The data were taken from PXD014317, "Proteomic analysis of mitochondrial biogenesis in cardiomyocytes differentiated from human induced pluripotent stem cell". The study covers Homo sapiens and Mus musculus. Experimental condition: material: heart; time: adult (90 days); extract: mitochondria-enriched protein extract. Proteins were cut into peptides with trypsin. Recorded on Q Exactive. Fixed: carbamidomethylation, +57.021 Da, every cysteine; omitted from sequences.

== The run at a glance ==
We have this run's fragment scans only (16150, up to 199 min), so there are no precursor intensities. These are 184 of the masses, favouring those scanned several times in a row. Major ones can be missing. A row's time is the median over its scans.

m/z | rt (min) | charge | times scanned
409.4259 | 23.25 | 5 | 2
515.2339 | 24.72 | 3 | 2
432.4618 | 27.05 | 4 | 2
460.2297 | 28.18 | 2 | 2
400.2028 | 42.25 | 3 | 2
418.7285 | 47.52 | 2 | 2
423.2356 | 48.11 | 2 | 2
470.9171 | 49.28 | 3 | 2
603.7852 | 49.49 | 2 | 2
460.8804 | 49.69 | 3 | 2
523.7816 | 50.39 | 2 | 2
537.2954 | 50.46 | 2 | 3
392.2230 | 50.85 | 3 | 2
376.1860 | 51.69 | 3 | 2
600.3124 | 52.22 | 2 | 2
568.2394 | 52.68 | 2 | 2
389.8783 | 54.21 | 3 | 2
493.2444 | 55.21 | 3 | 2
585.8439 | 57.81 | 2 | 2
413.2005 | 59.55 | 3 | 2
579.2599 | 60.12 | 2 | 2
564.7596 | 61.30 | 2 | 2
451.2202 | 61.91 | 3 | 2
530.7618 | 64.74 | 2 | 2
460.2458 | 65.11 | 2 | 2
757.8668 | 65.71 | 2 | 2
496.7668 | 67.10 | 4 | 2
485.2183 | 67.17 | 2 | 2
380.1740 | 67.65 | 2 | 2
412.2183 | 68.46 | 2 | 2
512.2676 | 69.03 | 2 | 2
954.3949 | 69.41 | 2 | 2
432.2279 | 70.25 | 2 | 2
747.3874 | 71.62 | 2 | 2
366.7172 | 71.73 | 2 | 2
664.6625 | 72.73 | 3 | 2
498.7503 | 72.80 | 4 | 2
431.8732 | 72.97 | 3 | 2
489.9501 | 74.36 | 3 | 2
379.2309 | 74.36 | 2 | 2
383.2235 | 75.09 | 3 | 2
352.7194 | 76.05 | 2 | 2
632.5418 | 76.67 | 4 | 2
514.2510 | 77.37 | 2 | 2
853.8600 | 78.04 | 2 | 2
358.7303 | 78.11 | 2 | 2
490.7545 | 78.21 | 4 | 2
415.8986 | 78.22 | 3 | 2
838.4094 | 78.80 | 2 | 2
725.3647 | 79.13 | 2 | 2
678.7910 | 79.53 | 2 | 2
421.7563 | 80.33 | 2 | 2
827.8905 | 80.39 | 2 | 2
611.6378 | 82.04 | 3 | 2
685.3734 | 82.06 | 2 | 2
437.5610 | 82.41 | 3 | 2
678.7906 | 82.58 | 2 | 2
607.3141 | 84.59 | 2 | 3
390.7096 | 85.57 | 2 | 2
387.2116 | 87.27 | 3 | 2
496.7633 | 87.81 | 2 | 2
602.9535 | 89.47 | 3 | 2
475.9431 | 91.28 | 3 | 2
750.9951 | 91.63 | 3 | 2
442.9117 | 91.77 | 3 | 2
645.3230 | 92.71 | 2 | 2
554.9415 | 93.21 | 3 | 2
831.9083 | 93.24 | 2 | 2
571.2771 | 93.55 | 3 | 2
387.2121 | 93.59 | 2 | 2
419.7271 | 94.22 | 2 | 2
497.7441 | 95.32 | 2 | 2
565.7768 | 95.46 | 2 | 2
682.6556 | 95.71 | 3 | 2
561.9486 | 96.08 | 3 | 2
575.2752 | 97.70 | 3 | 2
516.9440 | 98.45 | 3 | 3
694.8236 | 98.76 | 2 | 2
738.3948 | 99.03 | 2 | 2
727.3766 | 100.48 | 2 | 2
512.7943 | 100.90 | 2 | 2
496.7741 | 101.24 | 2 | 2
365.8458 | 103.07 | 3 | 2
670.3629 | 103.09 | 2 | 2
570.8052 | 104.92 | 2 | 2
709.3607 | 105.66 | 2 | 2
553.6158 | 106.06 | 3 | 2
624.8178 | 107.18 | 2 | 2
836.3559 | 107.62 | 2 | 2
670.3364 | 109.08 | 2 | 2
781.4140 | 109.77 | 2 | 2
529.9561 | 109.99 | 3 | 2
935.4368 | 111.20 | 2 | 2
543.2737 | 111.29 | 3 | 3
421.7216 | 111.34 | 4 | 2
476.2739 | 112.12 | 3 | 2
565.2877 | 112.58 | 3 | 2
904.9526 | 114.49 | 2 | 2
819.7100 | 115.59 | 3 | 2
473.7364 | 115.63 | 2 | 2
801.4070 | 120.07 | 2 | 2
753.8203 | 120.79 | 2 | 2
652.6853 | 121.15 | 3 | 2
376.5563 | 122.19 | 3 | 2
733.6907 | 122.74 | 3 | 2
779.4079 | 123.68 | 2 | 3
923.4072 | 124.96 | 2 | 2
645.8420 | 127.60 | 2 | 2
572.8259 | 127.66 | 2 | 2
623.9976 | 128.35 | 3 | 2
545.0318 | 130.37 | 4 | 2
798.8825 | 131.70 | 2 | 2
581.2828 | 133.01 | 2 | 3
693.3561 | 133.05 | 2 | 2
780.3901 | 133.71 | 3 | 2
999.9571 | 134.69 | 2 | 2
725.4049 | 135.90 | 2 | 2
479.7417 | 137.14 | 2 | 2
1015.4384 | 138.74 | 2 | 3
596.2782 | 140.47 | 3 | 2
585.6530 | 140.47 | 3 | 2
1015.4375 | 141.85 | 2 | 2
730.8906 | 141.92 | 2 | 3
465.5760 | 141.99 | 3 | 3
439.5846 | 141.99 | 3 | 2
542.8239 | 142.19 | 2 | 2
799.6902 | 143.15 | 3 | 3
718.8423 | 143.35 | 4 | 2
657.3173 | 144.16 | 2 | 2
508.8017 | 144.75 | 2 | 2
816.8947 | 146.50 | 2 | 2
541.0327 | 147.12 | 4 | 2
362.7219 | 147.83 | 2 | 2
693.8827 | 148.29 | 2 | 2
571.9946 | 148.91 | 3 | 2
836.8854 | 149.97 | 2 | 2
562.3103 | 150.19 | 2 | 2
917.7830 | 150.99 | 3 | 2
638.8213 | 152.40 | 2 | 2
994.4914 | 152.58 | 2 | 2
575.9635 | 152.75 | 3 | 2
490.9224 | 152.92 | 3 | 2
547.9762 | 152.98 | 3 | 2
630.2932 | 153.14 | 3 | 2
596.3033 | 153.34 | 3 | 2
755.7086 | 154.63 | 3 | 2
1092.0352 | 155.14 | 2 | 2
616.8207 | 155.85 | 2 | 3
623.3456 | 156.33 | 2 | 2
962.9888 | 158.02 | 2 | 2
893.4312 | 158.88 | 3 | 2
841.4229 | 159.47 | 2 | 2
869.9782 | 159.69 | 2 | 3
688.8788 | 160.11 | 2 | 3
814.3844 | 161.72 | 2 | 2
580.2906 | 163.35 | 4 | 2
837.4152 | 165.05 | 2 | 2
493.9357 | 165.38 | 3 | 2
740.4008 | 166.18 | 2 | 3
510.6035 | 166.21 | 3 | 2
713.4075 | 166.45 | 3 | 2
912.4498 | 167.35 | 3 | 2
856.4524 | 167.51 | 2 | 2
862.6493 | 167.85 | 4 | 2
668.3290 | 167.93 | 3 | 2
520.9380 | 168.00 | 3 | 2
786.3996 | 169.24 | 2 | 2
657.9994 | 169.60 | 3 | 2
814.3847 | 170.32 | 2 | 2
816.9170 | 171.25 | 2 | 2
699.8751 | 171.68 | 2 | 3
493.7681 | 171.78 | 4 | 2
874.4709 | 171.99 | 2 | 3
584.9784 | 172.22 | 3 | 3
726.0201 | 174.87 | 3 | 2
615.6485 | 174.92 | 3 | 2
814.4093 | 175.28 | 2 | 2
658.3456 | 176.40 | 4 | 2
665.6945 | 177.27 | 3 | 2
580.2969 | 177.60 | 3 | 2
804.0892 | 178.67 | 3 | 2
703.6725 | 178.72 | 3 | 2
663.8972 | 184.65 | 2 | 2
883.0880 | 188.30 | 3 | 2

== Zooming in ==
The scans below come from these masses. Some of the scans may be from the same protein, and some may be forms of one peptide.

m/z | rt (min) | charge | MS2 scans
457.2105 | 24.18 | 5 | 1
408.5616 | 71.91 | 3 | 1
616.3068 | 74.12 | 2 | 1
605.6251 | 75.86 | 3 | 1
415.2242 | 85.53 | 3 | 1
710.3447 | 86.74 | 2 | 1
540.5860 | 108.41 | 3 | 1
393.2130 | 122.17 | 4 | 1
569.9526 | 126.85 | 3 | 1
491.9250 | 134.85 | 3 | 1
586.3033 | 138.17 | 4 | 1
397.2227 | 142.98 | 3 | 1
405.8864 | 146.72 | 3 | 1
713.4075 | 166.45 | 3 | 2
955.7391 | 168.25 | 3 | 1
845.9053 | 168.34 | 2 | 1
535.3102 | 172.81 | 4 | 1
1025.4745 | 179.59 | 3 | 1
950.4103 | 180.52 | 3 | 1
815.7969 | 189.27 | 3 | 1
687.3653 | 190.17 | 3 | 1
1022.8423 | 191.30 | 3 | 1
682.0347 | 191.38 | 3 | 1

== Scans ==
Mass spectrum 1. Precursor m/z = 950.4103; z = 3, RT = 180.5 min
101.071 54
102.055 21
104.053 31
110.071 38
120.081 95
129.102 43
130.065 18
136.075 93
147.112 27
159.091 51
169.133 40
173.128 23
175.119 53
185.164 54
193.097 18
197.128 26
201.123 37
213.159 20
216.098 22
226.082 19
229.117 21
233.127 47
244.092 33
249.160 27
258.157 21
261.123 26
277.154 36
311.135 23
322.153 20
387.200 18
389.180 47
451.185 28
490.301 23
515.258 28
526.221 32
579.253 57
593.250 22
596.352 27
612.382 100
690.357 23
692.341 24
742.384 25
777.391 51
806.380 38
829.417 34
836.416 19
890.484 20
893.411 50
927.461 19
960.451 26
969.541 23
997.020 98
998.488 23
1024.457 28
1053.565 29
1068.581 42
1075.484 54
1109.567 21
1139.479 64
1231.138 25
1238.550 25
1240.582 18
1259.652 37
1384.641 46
Peptide: EAQNTCAMLTTFNEVDMSNIQEM[Oxidation]R, 0.90
Matched peaks: 175.12 -> y1, 322.15 -> y2, 579.25 -> y4, 692.34 -> y5, 806.38 -> y6, 893.41 -> y7, 1024.46 -> y8, 1139.48 -> y9, 1238.55 -> y10, 258.16 -> y2-CH4SO, 387.20 -> y3-CH4SO, 515.26 -> y4-CH4SO, 742.38 -> y6-CH4SO, 829.42 -> y7-CH4SO, 960.45 -> y8-CH4SO, 1075.48 -> y9-CH4SO, 311.14 -> b3-H2O, 526.22 -> b5-H2O, 102.06 -> a1, 101.07 -> imm Q, 104.05 -> imm M, 120.08 -> imm F

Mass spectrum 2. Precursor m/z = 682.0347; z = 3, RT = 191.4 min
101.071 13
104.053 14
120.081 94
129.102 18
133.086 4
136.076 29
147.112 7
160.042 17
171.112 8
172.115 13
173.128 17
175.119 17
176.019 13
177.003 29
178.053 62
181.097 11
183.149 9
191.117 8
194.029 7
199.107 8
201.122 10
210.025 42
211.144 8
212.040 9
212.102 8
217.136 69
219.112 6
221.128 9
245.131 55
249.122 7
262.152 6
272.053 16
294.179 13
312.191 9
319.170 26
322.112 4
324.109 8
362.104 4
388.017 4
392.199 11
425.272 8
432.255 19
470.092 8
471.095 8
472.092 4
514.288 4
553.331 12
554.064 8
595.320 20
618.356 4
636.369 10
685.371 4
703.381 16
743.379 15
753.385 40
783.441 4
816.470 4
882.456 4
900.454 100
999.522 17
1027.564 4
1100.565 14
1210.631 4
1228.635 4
Peptide: MLFPTLLQTVFASYLGSR, 0.99
Matched peaks: 175.12 -> y1, 262.15 -> y2, 319.17 -> y3, 432.26 -> y4, 595.32 -> y5, 753.39 -> y7, 900.45 -> y8, 999.52 -> y9, 1100.57 -> y10, 1228.64 -> y11, 245.13 -> b2, 392.20 -> b3, 703.38 -> b6, 816.47 -> b7, 882.46 -> y8-H2O, 1210.63 -> y11-H2O, 685.37 -> b6-H2O, 1027.56 -> b9-H2O, 217.14 -> a2, 171.11 -> int LG, 173.13 -> int TV-CO, 181.10 -> int PT-H2O, 191.12 -> int FA-CO, 199.11 -> int PT, 201.12 -> int TV, 219.11 -> int FA, 294.18 -> int PTL-H2O, 312.19 -> int PTL, 425.27 -> int PTLL, 553.33 -> int PTLLQ, 101.07 -> imm Q, 104.05 -> imm M, 120.08 -> imm F, 136.08 -> imm Y

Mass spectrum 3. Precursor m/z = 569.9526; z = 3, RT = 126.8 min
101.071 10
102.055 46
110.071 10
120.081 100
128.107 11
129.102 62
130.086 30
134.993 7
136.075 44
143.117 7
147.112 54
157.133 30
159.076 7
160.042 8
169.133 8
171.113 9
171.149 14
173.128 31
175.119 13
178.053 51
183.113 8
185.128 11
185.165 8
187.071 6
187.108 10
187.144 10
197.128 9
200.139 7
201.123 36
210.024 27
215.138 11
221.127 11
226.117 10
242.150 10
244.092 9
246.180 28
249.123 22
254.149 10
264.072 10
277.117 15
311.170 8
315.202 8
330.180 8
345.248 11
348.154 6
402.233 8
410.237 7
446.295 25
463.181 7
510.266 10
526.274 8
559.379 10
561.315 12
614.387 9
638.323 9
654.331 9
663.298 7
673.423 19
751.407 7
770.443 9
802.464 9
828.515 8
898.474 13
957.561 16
Peptide: VTFEADENENITVVK, 0.99
Matched peaks: 147.11 -> y1, 246.18 -> y2, 345.25 -> y3, 173.13 -> y3^2, 446.30 -> y4, 559.38 -> y5, 673.42 -> y6, 802.46 -> y7, 201.12 -> b2, 663.30 -> b6, 129.10 -> y1-H2O, 130.09 -> y1-NH3, 215.14 -> y4-NH3^2, 183.11 -> b2-H2O, 330.18 -> b3-H2O, 348.15 -> int FEA, 463.18 -> int FEAD, 102.06 -> imm E, 120.08 -> imm F

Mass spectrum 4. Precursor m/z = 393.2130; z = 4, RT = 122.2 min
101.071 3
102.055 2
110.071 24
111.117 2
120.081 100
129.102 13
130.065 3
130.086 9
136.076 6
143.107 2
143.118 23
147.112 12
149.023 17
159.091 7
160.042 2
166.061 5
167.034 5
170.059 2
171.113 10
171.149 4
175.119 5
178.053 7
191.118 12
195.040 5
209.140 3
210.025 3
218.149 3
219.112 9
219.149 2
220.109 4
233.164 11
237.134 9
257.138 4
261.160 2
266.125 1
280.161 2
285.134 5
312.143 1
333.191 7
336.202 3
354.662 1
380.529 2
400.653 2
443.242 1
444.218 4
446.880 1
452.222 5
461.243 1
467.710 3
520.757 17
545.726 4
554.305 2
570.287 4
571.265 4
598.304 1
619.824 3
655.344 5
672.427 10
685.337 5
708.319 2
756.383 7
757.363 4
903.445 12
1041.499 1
Peptide: LFAVVHFASHQWK, 0.99
Matched peaks: 147.11 -> y1, 333.19 -> y2, 461.24 -> y3, 598.30 -> y4, 685.34 -> y5, 756.38 -> y6, 903.45 -> y7, 452.22 -> y7^2, 520.76 -> y8^2, 570.29 -> y9^2, 380.53 -> y9^3, 619.82 -> y10^2, 655.34 -> y11^2, 261.16 -> b2, 129.10 -> y1-H2O, 130.09 -> y1-NH3, 443.24 -> y3-H2O, 444.22 -> y3-NH3, 233.16 -> a2, 143.12 -> int AV-CO, 171.11 -> int AV, 191.12 -> int FA-CO, 209.14 -> int VH-CO, 219.11 -> int FA, 237.13 -> int VH, 257.14 -> int HF-CO, 266.13 -> int HQ, 285.13 -> int HF, 336.20 -> int VVH, 101.07 -> imm Q, 110.07 -> imm H, 120.08 -> imm F, 159.09 -> imm W

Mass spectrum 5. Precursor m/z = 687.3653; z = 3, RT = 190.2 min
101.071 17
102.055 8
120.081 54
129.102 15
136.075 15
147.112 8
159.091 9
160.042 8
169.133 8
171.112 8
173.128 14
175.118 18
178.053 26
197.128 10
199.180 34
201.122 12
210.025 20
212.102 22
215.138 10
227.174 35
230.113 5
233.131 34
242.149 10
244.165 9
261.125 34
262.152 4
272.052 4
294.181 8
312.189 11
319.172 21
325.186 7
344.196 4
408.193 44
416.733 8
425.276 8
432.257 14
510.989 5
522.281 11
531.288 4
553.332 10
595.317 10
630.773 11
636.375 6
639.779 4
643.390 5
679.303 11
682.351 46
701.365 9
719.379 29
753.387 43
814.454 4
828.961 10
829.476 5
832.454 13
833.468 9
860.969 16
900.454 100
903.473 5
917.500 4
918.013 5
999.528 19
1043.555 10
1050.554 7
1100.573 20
Compared with scan 2, this peptide measures about 15.99 Da heavier. Recurring here: that scan's y2, y3, y4, y5, y7, y8, y9 and y10. Moved by the same mass: that scan's b2 to 261.13, b3 to 408.19, b6 to 719.38, b7 to 832.45.
Peptide: M[Oxidation]LFPTLLQTVFASYLGSR, 0.99
Matched peaks: 175.12 -> y1, 262.15 -> y2, 319.17 -> y3, 432.26 -> y4, 595.32 -> y5, 682.35 -> y6, 753.39 -> y7, 900.45 -> y8, 999.53 -> y9, 1100.57 -> y10, 261.13 -> b2, 408.19 -> b3, 719.38 -> b6, 832.45 -> b7, 197.13 -> b2-CH4SO, 344.20 -> b3-CH4SO, 701.37 -> b6-H2O, 814.45 -> b7-H2O, 1043.56 -> b9-H2O, 233.13 -> a2, 171.11 -> int LG, 173.13 -> int TV-CO, 199.18 -> int LL-CO, 201.12 -> int TV, 212.10 -> int QT-H2O, 215.14 -> int TL, 227.17 -> int LL, 230.11 -> int QT, 242.15 -> int LQ, 294.18 -> int PTL-H2O, 312.19 -> int PTL, 425.28 -> int PTLL, 553.33 -> int PTLLQ, 101.07 -> imm Q, 120.08 -> imm F, 136.08 -> imm Y

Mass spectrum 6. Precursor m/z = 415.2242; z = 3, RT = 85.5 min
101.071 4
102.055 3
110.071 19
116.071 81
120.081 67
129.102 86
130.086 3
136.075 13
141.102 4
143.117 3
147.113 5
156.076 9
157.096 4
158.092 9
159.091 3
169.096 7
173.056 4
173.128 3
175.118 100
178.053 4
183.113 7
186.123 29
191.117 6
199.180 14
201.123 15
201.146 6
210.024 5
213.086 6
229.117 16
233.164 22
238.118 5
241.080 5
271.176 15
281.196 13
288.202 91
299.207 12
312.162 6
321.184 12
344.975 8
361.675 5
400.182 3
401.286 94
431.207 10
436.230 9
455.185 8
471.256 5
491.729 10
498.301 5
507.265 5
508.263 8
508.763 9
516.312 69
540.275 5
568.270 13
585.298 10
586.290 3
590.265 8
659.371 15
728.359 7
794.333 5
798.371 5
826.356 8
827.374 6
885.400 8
Peptide: GSRQPAMDLLR, 0.65
Matched peaks: 175.12 -> y1, 288.20 -> y2, 401.29 -> y3, 201.15 -> y3^2, 516.31 -> y4, 158.09 -> y1-NH3, 271.18 -> y2-NH3, 498.30 -> y4-H2O, 508.26 -> b5-H2O, 826.36 -> b8-NH3, 101.07 -> imm Q

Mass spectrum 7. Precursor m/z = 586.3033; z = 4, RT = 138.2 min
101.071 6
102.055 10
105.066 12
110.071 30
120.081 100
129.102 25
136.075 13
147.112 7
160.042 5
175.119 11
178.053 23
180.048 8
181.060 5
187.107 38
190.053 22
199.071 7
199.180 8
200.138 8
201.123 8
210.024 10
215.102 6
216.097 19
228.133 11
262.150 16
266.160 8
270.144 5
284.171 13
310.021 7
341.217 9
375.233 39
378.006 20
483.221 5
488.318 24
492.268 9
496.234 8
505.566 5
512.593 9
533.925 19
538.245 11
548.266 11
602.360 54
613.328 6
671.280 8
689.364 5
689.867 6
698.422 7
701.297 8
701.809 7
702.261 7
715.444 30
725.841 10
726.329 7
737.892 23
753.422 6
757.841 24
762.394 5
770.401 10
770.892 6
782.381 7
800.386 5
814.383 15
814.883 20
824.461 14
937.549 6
Peptide: [Acetyl]-M[Oxidation]ESHKPSTSKDDLILNIISR, 0.99
Matched peaks: 175.12 -> y1, 262.15 -> y2, 375.23 -> y3, 488.32 -> y4, 602.36 -> y5, 715.44 -> y6, 190.05 -> b1, 671.28 -> b5, 701.30 -> b12^2, 757.84 -> b13^2, 505.57 -> b13^3, 814.38 -> b14^2, 698.42 -> y6-NH3, 341.22 -> int ILN, 102.06 -> imm E, 110.07 -> imm H, 814.88 -> b14^2+i

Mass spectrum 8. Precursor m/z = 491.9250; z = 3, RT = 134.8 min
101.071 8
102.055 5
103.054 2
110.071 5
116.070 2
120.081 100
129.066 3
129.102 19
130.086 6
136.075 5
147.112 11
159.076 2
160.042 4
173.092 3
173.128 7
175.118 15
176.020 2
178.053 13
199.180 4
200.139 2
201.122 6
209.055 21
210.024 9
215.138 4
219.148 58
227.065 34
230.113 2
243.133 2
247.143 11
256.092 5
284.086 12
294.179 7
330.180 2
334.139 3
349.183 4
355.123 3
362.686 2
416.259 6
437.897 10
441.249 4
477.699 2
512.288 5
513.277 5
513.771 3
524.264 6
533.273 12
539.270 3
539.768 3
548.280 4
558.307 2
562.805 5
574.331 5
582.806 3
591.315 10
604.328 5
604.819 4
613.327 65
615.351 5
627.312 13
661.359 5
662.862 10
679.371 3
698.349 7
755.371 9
Peptide: no peptide assigned

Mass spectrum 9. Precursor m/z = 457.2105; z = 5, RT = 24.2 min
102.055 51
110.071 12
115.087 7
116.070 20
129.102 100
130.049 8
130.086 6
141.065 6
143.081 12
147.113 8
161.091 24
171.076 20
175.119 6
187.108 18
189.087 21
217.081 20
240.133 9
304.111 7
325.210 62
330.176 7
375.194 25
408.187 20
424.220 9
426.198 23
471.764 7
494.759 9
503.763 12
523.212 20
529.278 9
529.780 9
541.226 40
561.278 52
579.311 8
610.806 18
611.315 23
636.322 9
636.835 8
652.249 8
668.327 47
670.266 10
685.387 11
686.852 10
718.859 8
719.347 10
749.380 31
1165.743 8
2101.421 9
Peptide: EGKEDEASTDVDEKPKETM[Oxidation]K, 0.90
Matched peaks: 147.11 -> y1, 749.38 -> y6, 375.19 -> y6^2, 503.76 -> y8^2, 561.28 -> y9^2, 610.81 -> y10^2, 668.33 -> y11^2, 718.86 -> y12^2, 129.10 -> y1-H2O, 130.09 -> y1-NH3, 685.39 -> y6-CH4SO, 471.76 -> y8-CH4SO^2, 494.76 -> y8-H2O^2, 529.28 -> y9-CH4SO^2, 636.32 -> y11-CH4SO^2, 686.85 -> y12-CH4SO^2, 426.20 -> b4-H2O, 541.23 -> b5-H2O, 670.27 -> b6-H2O, 102.06 -> a1, 304.11 -> int STD, 529.78 -> y9-CH4SO^2+i

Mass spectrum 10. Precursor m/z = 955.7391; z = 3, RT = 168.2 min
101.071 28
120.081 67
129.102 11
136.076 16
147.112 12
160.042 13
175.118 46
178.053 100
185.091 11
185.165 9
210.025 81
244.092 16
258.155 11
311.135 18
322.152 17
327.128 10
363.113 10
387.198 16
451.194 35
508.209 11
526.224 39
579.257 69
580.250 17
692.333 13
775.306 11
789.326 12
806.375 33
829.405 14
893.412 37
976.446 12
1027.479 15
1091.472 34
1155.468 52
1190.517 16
Relative to scan 1, this peptide measures about 15.99 Da heavier. The peaks in common include that scan's y1, y2, y4, y5, y6 and y7. Shifted by that mass: scan 1's y9 to 1155.47.
Peptide: EAQNTCAMLTTFNEVDM[Oxidation]SNIQEM[Oxidation]R, 0.90
Matched peaks: 175.12 -> y1, 322.15 -> y2, 451.19 -> y3, 579.26 -> y4, 692.33 -> y5, 806.38 -> y6, 893.41 -> y7, 1155.47 -> y9, 775.31 -> b7, 258.16 -> y2-CH4SO, 387.20 -> y3-CH4SO, 976.45 -> y8-CH4SO, 1091.47 -> y9-CH4SO, 311.14 -> b3-H2O, 526.22 -> b5-H2O, 244.09 -> int NE, 363.11 -> int CAM, 101.07 -> imm Q, 120.08 -> imm F

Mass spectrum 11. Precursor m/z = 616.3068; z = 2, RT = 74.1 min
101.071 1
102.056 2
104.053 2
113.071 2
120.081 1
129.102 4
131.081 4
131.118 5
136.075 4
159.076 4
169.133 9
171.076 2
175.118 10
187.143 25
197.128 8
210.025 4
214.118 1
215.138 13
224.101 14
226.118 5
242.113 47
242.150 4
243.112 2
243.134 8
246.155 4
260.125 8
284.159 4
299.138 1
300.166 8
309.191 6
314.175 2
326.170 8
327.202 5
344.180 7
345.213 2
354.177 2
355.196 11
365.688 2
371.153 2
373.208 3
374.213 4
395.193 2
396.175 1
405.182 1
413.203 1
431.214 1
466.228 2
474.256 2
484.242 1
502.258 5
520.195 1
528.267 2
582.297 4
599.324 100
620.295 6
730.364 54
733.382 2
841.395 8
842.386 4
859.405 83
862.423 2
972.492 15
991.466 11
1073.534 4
Peptide: ASTIEMPQQAR, 0.99
Matched peaks: 175.12 -> y1, 246.16 -> y2, 374.21 -> y3, 599.32 -> y5, 300.17 -> y5^2, 730.36 -> y6, 365.69 -> y6^2, 859.41 -> y7, 972.49 -> y8, 1073.53 -> y9, 159.08 -> b2, 260.13 -> b3, 373.21 -> b4, 582.30 -> y5-NH3, 841.40 -> y7-H2O, 842.39 -> y7-NH3, 528.27 -> y9-H2O^2, 242.11 -> b3-H2O, 355.20 -> b4-H2O, 484.24 -> b5-H2O, 131.08 -> a2, 345.21 -> a4, 187.14 -> int TI-CO, 197.13 -> int TI-H2O, 215.14 -> int TI, 226.12 -> int PQ, 243.13 -> int IE, 326.17 -> int TIE-H2O, 344.18 -> int TIE, 354.18 -> int PQQ, 431.21 -> int STIE, 101.07 -> imm Q, 102.06 -> imm E, 104.05 -> imm M

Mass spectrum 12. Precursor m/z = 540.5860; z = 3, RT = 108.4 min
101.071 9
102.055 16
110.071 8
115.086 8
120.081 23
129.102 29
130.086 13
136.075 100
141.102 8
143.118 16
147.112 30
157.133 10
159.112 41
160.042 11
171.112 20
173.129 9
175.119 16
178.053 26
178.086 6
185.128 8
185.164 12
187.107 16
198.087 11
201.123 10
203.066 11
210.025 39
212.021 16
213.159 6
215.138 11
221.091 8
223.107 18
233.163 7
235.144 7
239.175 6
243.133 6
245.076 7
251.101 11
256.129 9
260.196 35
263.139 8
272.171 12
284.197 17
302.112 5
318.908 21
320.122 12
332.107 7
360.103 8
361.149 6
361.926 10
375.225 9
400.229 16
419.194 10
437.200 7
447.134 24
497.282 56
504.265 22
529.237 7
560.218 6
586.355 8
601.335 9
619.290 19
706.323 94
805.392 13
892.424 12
Peptide: YSSVYGASVSDEDLK, 0.99
Matched peaks: 147.11 -> y1, 260.20 -> y2, 375.23 -> y3, 504.27 -> y4, 619.29 -> y5, 706.32 -> y6, 805.39 -> y7, 892.42 -> y8, 251.10 -> b2, 437.20 -> b4, 129.10 -> y1-H2O, 130.09 -> y1-NH3, 320.12 -> b3-H2O, 419.19 -> b4-H2O, 223.11 -> a2, 332.11 -> int SDE, 360.10 -> int DED, 447.13 -> int SDED, 102.06 -> imm E, 136.08 -> imm Y

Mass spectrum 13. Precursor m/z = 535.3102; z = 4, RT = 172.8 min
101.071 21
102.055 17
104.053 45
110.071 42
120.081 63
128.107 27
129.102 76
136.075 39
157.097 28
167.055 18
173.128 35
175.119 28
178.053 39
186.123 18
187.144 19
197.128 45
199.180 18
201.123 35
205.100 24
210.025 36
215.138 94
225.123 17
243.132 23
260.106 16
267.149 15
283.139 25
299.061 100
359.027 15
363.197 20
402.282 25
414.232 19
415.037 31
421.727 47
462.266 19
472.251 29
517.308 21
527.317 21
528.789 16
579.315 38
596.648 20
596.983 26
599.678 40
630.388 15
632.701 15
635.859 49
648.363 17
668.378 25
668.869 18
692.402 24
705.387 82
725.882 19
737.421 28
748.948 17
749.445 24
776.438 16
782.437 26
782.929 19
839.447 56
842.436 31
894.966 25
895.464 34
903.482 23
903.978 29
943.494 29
Peptide: ELVDGKLILTLTHGSVVSTR, 0.99
Matched peaks: 175.12 -> y1, 363.20 -> y3, 462.27 -> y4, 648.36 -> y6, 705.39 -> y7, 842.44 -> y8, 421.73 -> y8^2, 943.49 -> y9, 472.25 -> y9^2, 528.79 -> y10^2, 579.32 -> y11^2, 635.86 -> y12^2, 692.40 -> y13^2, 748.95 -> y14^2, 599.68 -> y17^3, 632.70 -> y18^3, 243.13 -> b2, 225.12 -> b2-H2O, 737.42 -> b7-H2O, 102.06 -> a1, 215.14 -> a2, 414.23 -> int DGKL, 110.07 -> imm H, 749.45 -> y14^2+i

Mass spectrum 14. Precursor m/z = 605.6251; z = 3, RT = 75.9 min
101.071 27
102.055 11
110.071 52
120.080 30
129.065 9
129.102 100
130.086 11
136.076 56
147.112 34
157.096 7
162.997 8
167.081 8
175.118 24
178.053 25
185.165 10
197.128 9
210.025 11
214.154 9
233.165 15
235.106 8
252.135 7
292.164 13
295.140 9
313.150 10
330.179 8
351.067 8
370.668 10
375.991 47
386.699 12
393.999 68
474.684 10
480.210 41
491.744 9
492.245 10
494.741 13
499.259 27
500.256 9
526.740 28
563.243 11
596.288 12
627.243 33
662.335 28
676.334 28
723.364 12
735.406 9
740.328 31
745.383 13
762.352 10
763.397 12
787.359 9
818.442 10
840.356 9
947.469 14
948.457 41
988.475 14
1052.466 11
Peptide: YKEQLTPSQLM[Oxidation]GM[Oxidation]EK, 0.99
Matched peaks: 147.11 -> y1, 480.21 -> y4, 627.24 -> y5, 740.33 -> y6, 370.67 -> y6^2, 1052.47 -> y9, 526.74 -> y9^2, 762.35 -> y13^2, 292.16 -> b2, 763.40 -> b6, 947.47 -> b8, 129.10 -> y1-H2O, 130.09 -> y1-NH3, 563.24 -> y5-CH4SO, 676.33 -> y6-CH4SO, 988.48 -> y9-CH4SO, 494.74 -> y9-CH4SO^2, 745.38 -> b6-H2O, 295.14 -> int PSQ-H2O, 313.15 -> int PSQ, 101.07 -> imm Q, 102.06 -> imm E, 136.08 -> imm Y

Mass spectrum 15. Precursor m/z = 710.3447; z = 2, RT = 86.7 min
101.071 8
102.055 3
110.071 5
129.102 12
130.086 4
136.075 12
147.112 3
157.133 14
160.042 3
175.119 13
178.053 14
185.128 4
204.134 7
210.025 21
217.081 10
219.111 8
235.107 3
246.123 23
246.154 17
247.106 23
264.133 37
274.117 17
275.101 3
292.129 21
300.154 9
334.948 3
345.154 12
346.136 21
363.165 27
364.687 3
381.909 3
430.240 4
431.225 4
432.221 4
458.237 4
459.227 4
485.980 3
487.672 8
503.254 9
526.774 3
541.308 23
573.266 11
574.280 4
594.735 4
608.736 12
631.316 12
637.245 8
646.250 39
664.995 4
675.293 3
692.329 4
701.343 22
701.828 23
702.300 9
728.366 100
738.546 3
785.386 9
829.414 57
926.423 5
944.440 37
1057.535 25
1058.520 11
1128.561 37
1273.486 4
Peptide: QYALDTPGAAGEAR, 0.99
Matched peaks: 175.12 -> y1, 246.15 -> y2, 432.22 -> y4, 503.25 -> y5, 631.32 -> y7, 728.37 -> y8, 364.69 -> y8^2, 829.41 -> y9, 944.44 -> y10, 1057.54 -> y11, 1128.56 -> y12, 292.13 -> b2, 363.17 -> b3, 692.33 -> b6, 926.42 -> y10-H2O, 274.12 -> b2-H2O, 275.10 -> b2-NH3, 345.15 -> b3-H2O, 346.14 -> b3-NH3, 458.24 -> b4-H2O, 459.23 -> b4-NH3, 573.27 -> b5-H2O, 675.29 -> b6-NH3, 101.07 -> a1, 264.13 -> a2, 701.34 -> prec-H2O^2, 701.83 -> prec-NH3^2, 157.13 -> int AL-CO, 185.13 -> int AL, 217.08 -> int DT, 235.11 -> int YA, 300.15 -> int ALD, 102.06 -> imm E, 136.08 -> imm Y

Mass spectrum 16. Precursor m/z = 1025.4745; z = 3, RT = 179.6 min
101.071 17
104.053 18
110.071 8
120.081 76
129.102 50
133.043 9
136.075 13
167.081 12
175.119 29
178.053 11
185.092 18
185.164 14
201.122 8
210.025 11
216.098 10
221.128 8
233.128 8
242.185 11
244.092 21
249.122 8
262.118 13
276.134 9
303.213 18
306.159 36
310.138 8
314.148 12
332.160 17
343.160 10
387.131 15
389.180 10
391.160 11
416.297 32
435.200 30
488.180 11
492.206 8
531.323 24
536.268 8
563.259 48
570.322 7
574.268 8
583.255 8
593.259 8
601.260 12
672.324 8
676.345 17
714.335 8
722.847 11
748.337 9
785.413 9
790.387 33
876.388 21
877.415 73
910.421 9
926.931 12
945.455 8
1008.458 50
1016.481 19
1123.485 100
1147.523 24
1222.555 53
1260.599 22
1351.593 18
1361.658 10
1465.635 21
Peptide: LKEAQNTCAMLTTFNEVDMSNIQEMR, 0.99
Matched peaks: 175.12 -> y1, 306.16 -> y2, 435.20 -> y3, 563.26 -> y4, 676.35 -> y5, 790.39 -> y6, 877.42 -> y7, 1008.46 -> y8, 1123.49 -> y9, 1222.56 -> y10, 1351.59 -> y11, 1465.64 -> y12, 242.19 -> b2, 570.32 -> b5, 785.41 -> b7, 945.46 -> b8, 1016.48 -> b9, 1147.52 -> b10, 574.27 -> b10^2, 1260.60 -> b11, 1361.66 -> b12, 926.93 -> b16^2, 672.32 -> b12-H2O^2, 722.85 -> b13-H2O^2, 216.10 -> int NT, 221.13 -> int TF-CO, 244.09 -> int NE, 249.12 -> int TF, 262.12 -> int FN, 314.15 -> int AQN, 343.16 -> int NEV, 391.16 -> int FNE, 492.21 -> int TFNE, 101.07 -> imm Q, 104.05 -> imm M, 120.08 -> imm F, 133.04 -> imm C(cam)

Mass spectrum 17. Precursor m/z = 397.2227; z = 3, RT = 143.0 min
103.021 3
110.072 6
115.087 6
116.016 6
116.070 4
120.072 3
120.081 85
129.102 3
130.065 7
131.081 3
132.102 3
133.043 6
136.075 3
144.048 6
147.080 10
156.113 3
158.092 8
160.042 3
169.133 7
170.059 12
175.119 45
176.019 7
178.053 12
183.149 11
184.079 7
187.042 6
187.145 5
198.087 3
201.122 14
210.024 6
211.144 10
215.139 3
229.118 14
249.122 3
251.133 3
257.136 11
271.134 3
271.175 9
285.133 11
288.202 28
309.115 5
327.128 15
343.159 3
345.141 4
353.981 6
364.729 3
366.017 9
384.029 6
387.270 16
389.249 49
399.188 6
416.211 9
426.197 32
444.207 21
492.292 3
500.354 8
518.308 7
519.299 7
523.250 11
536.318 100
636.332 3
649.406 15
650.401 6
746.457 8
Peptide: VEGGTPLFTLR, 0.99
Matched peaks: 175.12 -> y1, 288.20 -> y2, 389.25 -> y3, 536.32 -> y4, 649.41 -> y5, 746.46 -> y6, 229.12 -> b2, 343.16 -> b4, 444.21 -> b5, 158.09 -> y1-NH3, 271.18 -> y2-NH3, 518.31 -> y4-H2O, 364.73 -> y6-H2O^2, 426.20 -> b5-H2O, 523.25 -> b6-H2O, 636.33 -> b7-H2O, 201.12 -> a2, 416.21 -> a5, 183.15 -> int PL-CO, 187.15 -> int TL-CO, 211.14 -> int PL, 215.14 -> int TL, 249.12 -> int FT, 345.14 -> int EGGT, 120.08 -> imm F

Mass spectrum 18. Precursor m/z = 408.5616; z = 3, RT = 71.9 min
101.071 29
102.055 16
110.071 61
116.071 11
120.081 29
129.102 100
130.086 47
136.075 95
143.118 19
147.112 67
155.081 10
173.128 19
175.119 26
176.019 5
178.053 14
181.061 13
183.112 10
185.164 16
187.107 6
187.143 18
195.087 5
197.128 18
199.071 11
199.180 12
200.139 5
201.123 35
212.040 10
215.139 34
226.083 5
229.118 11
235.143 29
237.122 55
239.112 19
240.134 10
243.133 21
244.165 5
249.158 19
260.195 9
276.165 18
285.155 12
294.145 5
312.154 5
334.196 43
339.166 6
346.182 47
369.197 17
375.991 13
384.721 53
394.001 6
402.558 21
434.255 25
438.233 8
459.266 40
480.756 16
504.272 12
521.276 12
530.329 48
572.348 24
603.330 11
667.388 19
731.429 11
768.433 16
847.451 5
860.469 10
Peptide: QDLVTHGINVK, 0.99
Matched peaks: 147.11 -> y1, 530.33 -> y5, 667.39 -> y6, 334.20 -> y6^2, 768.43 -> y7, 384.72 -> y7^2, 434.26 -> y8^2, 129.10 -> y1-H2O, 130.09 -> y1-NH3, 226.08 -> b2-H2O, 339.17 -> b3-H2O, 438.23 -> b4-H2O, 101.07 -> a1, 402.56 -> prec-H2O^3, 285.16 -> int GIN, 110.07 -> imm H

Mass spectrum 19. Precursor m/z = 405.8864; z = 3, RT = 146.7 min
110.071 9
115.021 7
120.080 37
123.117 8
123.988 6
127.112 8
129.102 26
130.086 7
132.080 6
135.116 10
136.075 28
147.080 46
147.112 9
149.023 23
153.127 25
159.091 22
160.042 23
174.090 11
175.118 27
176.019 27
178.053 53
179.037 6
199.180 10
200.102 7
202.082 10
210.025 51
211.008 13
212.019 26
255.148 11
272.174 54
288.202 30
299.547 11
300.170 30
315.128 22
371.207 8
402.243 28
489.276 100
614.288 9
Peptide: WIAQDLSNLR, 0.99
Matched peaks: 175.12 -> y1, 288.20 -> y2, 402.24 -> y3, 489.28 -> y4, 300.17 -> b2, 371.21 -> b3, 614.29 -> b5, 272.17 -> a2, 315.13 -> int AQD, 159.09 -> imm W

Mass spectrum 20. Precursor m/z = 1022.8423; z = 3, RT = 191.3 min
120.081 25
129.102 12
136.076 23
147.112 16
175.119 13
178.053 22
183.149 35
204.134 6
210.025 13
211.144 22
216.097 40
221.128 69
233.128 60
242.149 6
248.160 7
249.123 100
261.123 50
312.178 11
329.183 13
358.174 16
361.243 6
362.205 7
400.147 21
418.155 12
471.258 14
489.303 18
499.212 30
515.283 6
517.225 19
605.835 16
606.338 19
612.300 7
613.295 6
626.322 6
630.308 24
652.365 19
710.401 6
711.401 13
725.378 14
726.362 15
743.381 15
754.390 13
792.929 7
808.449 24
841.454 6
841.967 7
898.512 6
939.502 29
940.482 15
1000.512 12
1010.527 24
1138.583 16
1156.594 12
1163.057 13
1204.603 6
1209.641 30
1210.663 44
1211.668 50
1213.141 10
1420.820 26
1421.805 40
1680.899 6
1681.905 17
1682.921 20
Peptide: DSNTVLLPSNPSDVTSMVAQAMGVYGALTK, 0.90
Matched peaks: 147.11 -> y1, 248.16 -> y2, 361.24 -> y3, 489.30 -> y5, 652.37 -> y6, 808.45 -> y8, 939.50 -> y9, 1010.53 -> y10, 1209.64 -> y12, 418.16 -> b4, 517.23 -> b5, 630.31 -> b6, 743.38 -> b7, 1138.58 -> b11, 129.10 -> y1-H2O, 400.15 -> b4-H2O, 499.21 -> b5-H2O, 612.30 -> b6-H2O, 725.38 -> b7-H2O, 726.36 -> b7-NH3, 242.15 -> int GAL, 136.08 -> imm Y

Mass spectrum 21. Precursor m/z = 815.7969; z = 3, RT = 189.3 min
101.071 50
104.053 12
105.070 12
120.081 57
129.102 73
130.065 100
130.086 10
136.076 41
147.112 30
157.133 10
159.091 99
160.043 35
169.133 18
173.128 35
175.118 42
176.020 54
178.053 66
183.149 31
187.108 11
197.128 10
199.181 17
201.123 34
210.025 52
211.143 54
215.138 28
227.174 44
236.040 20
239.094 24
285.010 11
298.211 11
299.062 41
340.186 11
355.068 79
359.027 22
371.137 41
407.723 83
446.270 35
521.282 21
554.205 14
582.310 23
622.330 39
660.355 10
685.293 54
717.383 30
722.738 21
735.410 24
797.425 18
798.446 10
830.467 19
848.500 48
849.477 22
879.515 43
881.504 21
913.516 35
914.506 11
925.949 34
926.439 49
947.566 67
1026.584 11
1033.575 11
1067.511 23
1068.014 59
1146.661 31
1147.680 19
Peptide: LLAPLELEPGLWSLVPGVDTVAR, 0.99
Matched peaks: 175.12 -> y1, 446.27 -> y4, 660.36 -> y6, 717.38 -> y7, 407.72 -> y8^2, 913.52 -> y9, 1026.58 -> y10, 735.41 -> y14^2, 227.17 -> b2, 298.21 -> b3, 879.52 -> b8, 1033.58 -> b10, 1146.66 -> b11, 797.43 -> y8-NH3, 199.18 -> a2, 340.19 -> int PLE, 582.31 -> int PLELE, 159.09 -> imm W

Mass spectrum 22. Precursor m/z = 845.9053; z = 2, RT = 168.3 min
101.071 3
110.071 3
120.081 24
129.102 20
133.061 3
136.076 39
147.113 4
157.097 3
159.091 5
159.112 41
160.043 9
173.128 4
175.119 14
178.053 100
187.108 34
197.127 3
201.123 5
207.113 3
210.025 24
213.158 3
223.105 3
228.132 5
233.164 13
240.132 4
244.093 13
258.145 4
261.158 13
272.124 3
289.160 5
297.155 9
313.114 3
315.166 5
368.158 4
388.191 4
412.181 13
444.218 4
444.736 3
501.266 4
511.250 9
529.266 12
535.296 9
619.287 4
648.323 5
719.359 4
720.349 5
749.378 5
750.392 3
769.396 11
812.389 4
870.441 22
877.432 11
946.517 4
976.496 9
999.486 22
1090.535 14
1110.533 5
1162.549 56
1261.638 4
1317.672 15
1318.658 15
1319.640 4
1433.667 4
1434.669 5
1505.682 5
Peptide: SVADGVYETSFFVNR, 0.99
Matched peaks: 175.12 -> y1, 289.16 -> y2, 535.30 -> y4, 769.40 -> y6, 870.44 -> y7, 999.49 -> y8, 1162.55 -> y9, 1318.66 -> y11, 1433.67 -> y12, 187.11 -> b2, 258.15 -> b3, 529.27 -> b6, 240.13 -> b3-H2O, 412.18 -> b5-H2O, 511.25 -> b6-H2O, 159.11 -> a2, 501.27 -> a6, 129.10 -> int GV-CO, 157.10 -> int GV, 244.09 -> int ADG, 272.12 -> int DGV, 120.08 -> imm F, 136.08 -> imm Y, 1434.67 -> y12+i

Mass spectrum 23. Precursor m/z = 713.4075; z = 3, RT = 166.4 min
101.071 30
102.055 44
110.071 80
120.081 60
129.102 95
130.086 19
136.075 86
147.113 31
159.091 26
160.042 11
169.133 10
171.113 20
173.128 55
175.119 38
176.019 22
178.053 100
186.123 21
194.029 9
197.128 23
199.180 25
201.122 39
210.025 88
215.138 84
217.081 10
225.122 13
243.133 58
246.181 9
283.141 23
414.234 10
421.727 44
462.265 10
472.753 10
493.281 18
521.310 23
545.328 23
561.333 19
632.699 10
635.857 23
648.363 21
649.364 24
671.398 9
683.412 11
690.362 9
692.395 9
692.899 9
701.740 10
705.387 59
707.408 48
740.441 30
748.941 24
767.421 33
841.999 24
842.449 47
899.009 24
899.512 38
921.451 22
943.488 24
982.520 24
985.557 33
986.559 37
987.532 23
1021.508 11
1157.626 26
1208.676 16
Same neutral mass as scan 13, in a different charge state, but 6 min earlier. Shared peaks include scan 13's y7, y8, y8^2, y9, y12^2, y13^2, y14^2 and y18^3.
Peptide: ELVDGKLILTLTHGSVVSTR, 0.99
Matched peaks: 175.12 -> y1, 462.27 -> y4, 561.33 -> y5, 648.36 -> y6, 705.39 -> y7, 842.45 -> y8, 421.73 -> y8^2, 943.49 -> y9, 1157.63 -> y11, 635.86 -> y12^2, 692.40 -> y13^2, 748.94 -> y14^2, 899.01 -> y17^2, 632.70 -> y18^3, 243.13 -> b2, 225.12 -> b2-H2O, 102.06 -> a1, 215.14 -> a2, 707.41 -> prec-H2O^3, 414.23 -> int DGKL, 110.07 -> imm H, 692.90 -> y13^2+i, 899.51 -> y17^2+i

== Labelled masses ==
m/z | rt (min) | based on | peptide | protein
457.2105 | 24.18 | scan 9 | EGKEDEASTDVDEKPKETM[Oxidation]K | Slc16a1
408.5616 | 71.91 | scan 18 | QDLVTHGINVK | Cars2
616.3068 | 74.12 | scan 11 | ASTIEMPQQAR | Pln
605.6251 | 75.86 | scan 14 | YKEQLTPSQLM[Oxidation]GM[Oxidation]EK | Tfam
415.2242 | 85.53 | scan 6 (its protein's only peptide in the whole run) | GSRQPAMDLLR (uncertain) | MKIAA0632 protein (Q6A032), if the peptide is right (rests on one peptide)
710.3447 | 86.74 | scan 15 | QYALDTPGAAGEAR | Cars2
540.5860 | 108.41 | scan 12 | YSSVYGASVSDEDLK | Chchd3
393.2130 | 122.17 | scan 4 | LFAVVHFASHQWK | Mrpl21
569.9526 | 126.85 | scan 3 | VTFEADENENITVVK | Chchd3
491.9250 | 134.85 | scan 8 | no label | -
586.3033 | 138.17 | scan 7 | [Acetyl]-M[Oxidation]ESHKPSTSKDDLILNIISR | Tmem126a
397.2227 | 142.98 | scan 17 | VEGGTPLFTLR | Dlst
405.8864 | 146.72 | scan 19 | WIAQDLSNLR | Prxl2b
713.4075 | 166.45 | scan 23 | ELVDGKLILTLTHGSVVSTR | Fabp3
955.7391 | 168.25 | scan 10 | EAQNTCAMLTTFNEVDM[Oxidation]SNIQEM[Oxidation]R | Dlst
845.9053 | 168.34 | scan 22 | SVADGVYETSFFVNR | H2-Aa
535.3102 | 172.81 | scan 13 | ELVDGKLILTLTHGSVVSTR | Fabp3
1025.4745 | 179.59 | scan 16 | LKEAQNTCAMLTTFNEVDMSNIQEMR | Dlst
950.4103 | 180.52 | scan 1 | EAQNTCAMLTTFNEVDMSNIQEM[Oxidation]R | Dlst
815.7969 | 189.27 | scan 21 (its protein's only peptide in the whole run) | LLAPLELEPGLWSLVPGVDTVAR | Mief2 (rests on one peptide)
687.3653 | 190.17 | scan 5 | M[Oxidation]LFPTLLQTVFASYLGSR | Tmem126a
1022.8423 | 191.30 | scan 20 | DSNTVLLPSNPSDVTSMVAQAMGVYGALTK | Stoml2
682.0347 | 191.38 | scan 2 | MLFPTLLQTVFASYLGSR | Tmem126a

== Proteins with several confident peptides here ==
- Scans 1, 10, 16 and 17: 3 peptides of Dihydrolipoyllysine-residue succinyltransferase component of 2-oxoglutarate dehydrogenase complex, mitochondrial (Dlst, Q9D2G2). These scans cover residues 135-145 and 239-264 of its 454 residues.
- Scans 2, 5 and 7: 2 peptides of Transmembrane protein 126A (Tmem126a, Q9D8Y1). These scans cover residues 1-20 and 160-177 of its 196 residues.
- Scans 3 and 12: 2 peptides of MICOS complex subunit Mic19 (Chchd3, Q9CRB9). These scans cover residues 10-24 and 49-63 of its 227 residues.
- Scans 15 and 18: 2 peptides of Probable cysteine--tRNA ligase, mitochondrial (Cars2, Q8BYM8). These scans cover residues 484-497 and 516-526 of its 551 residues.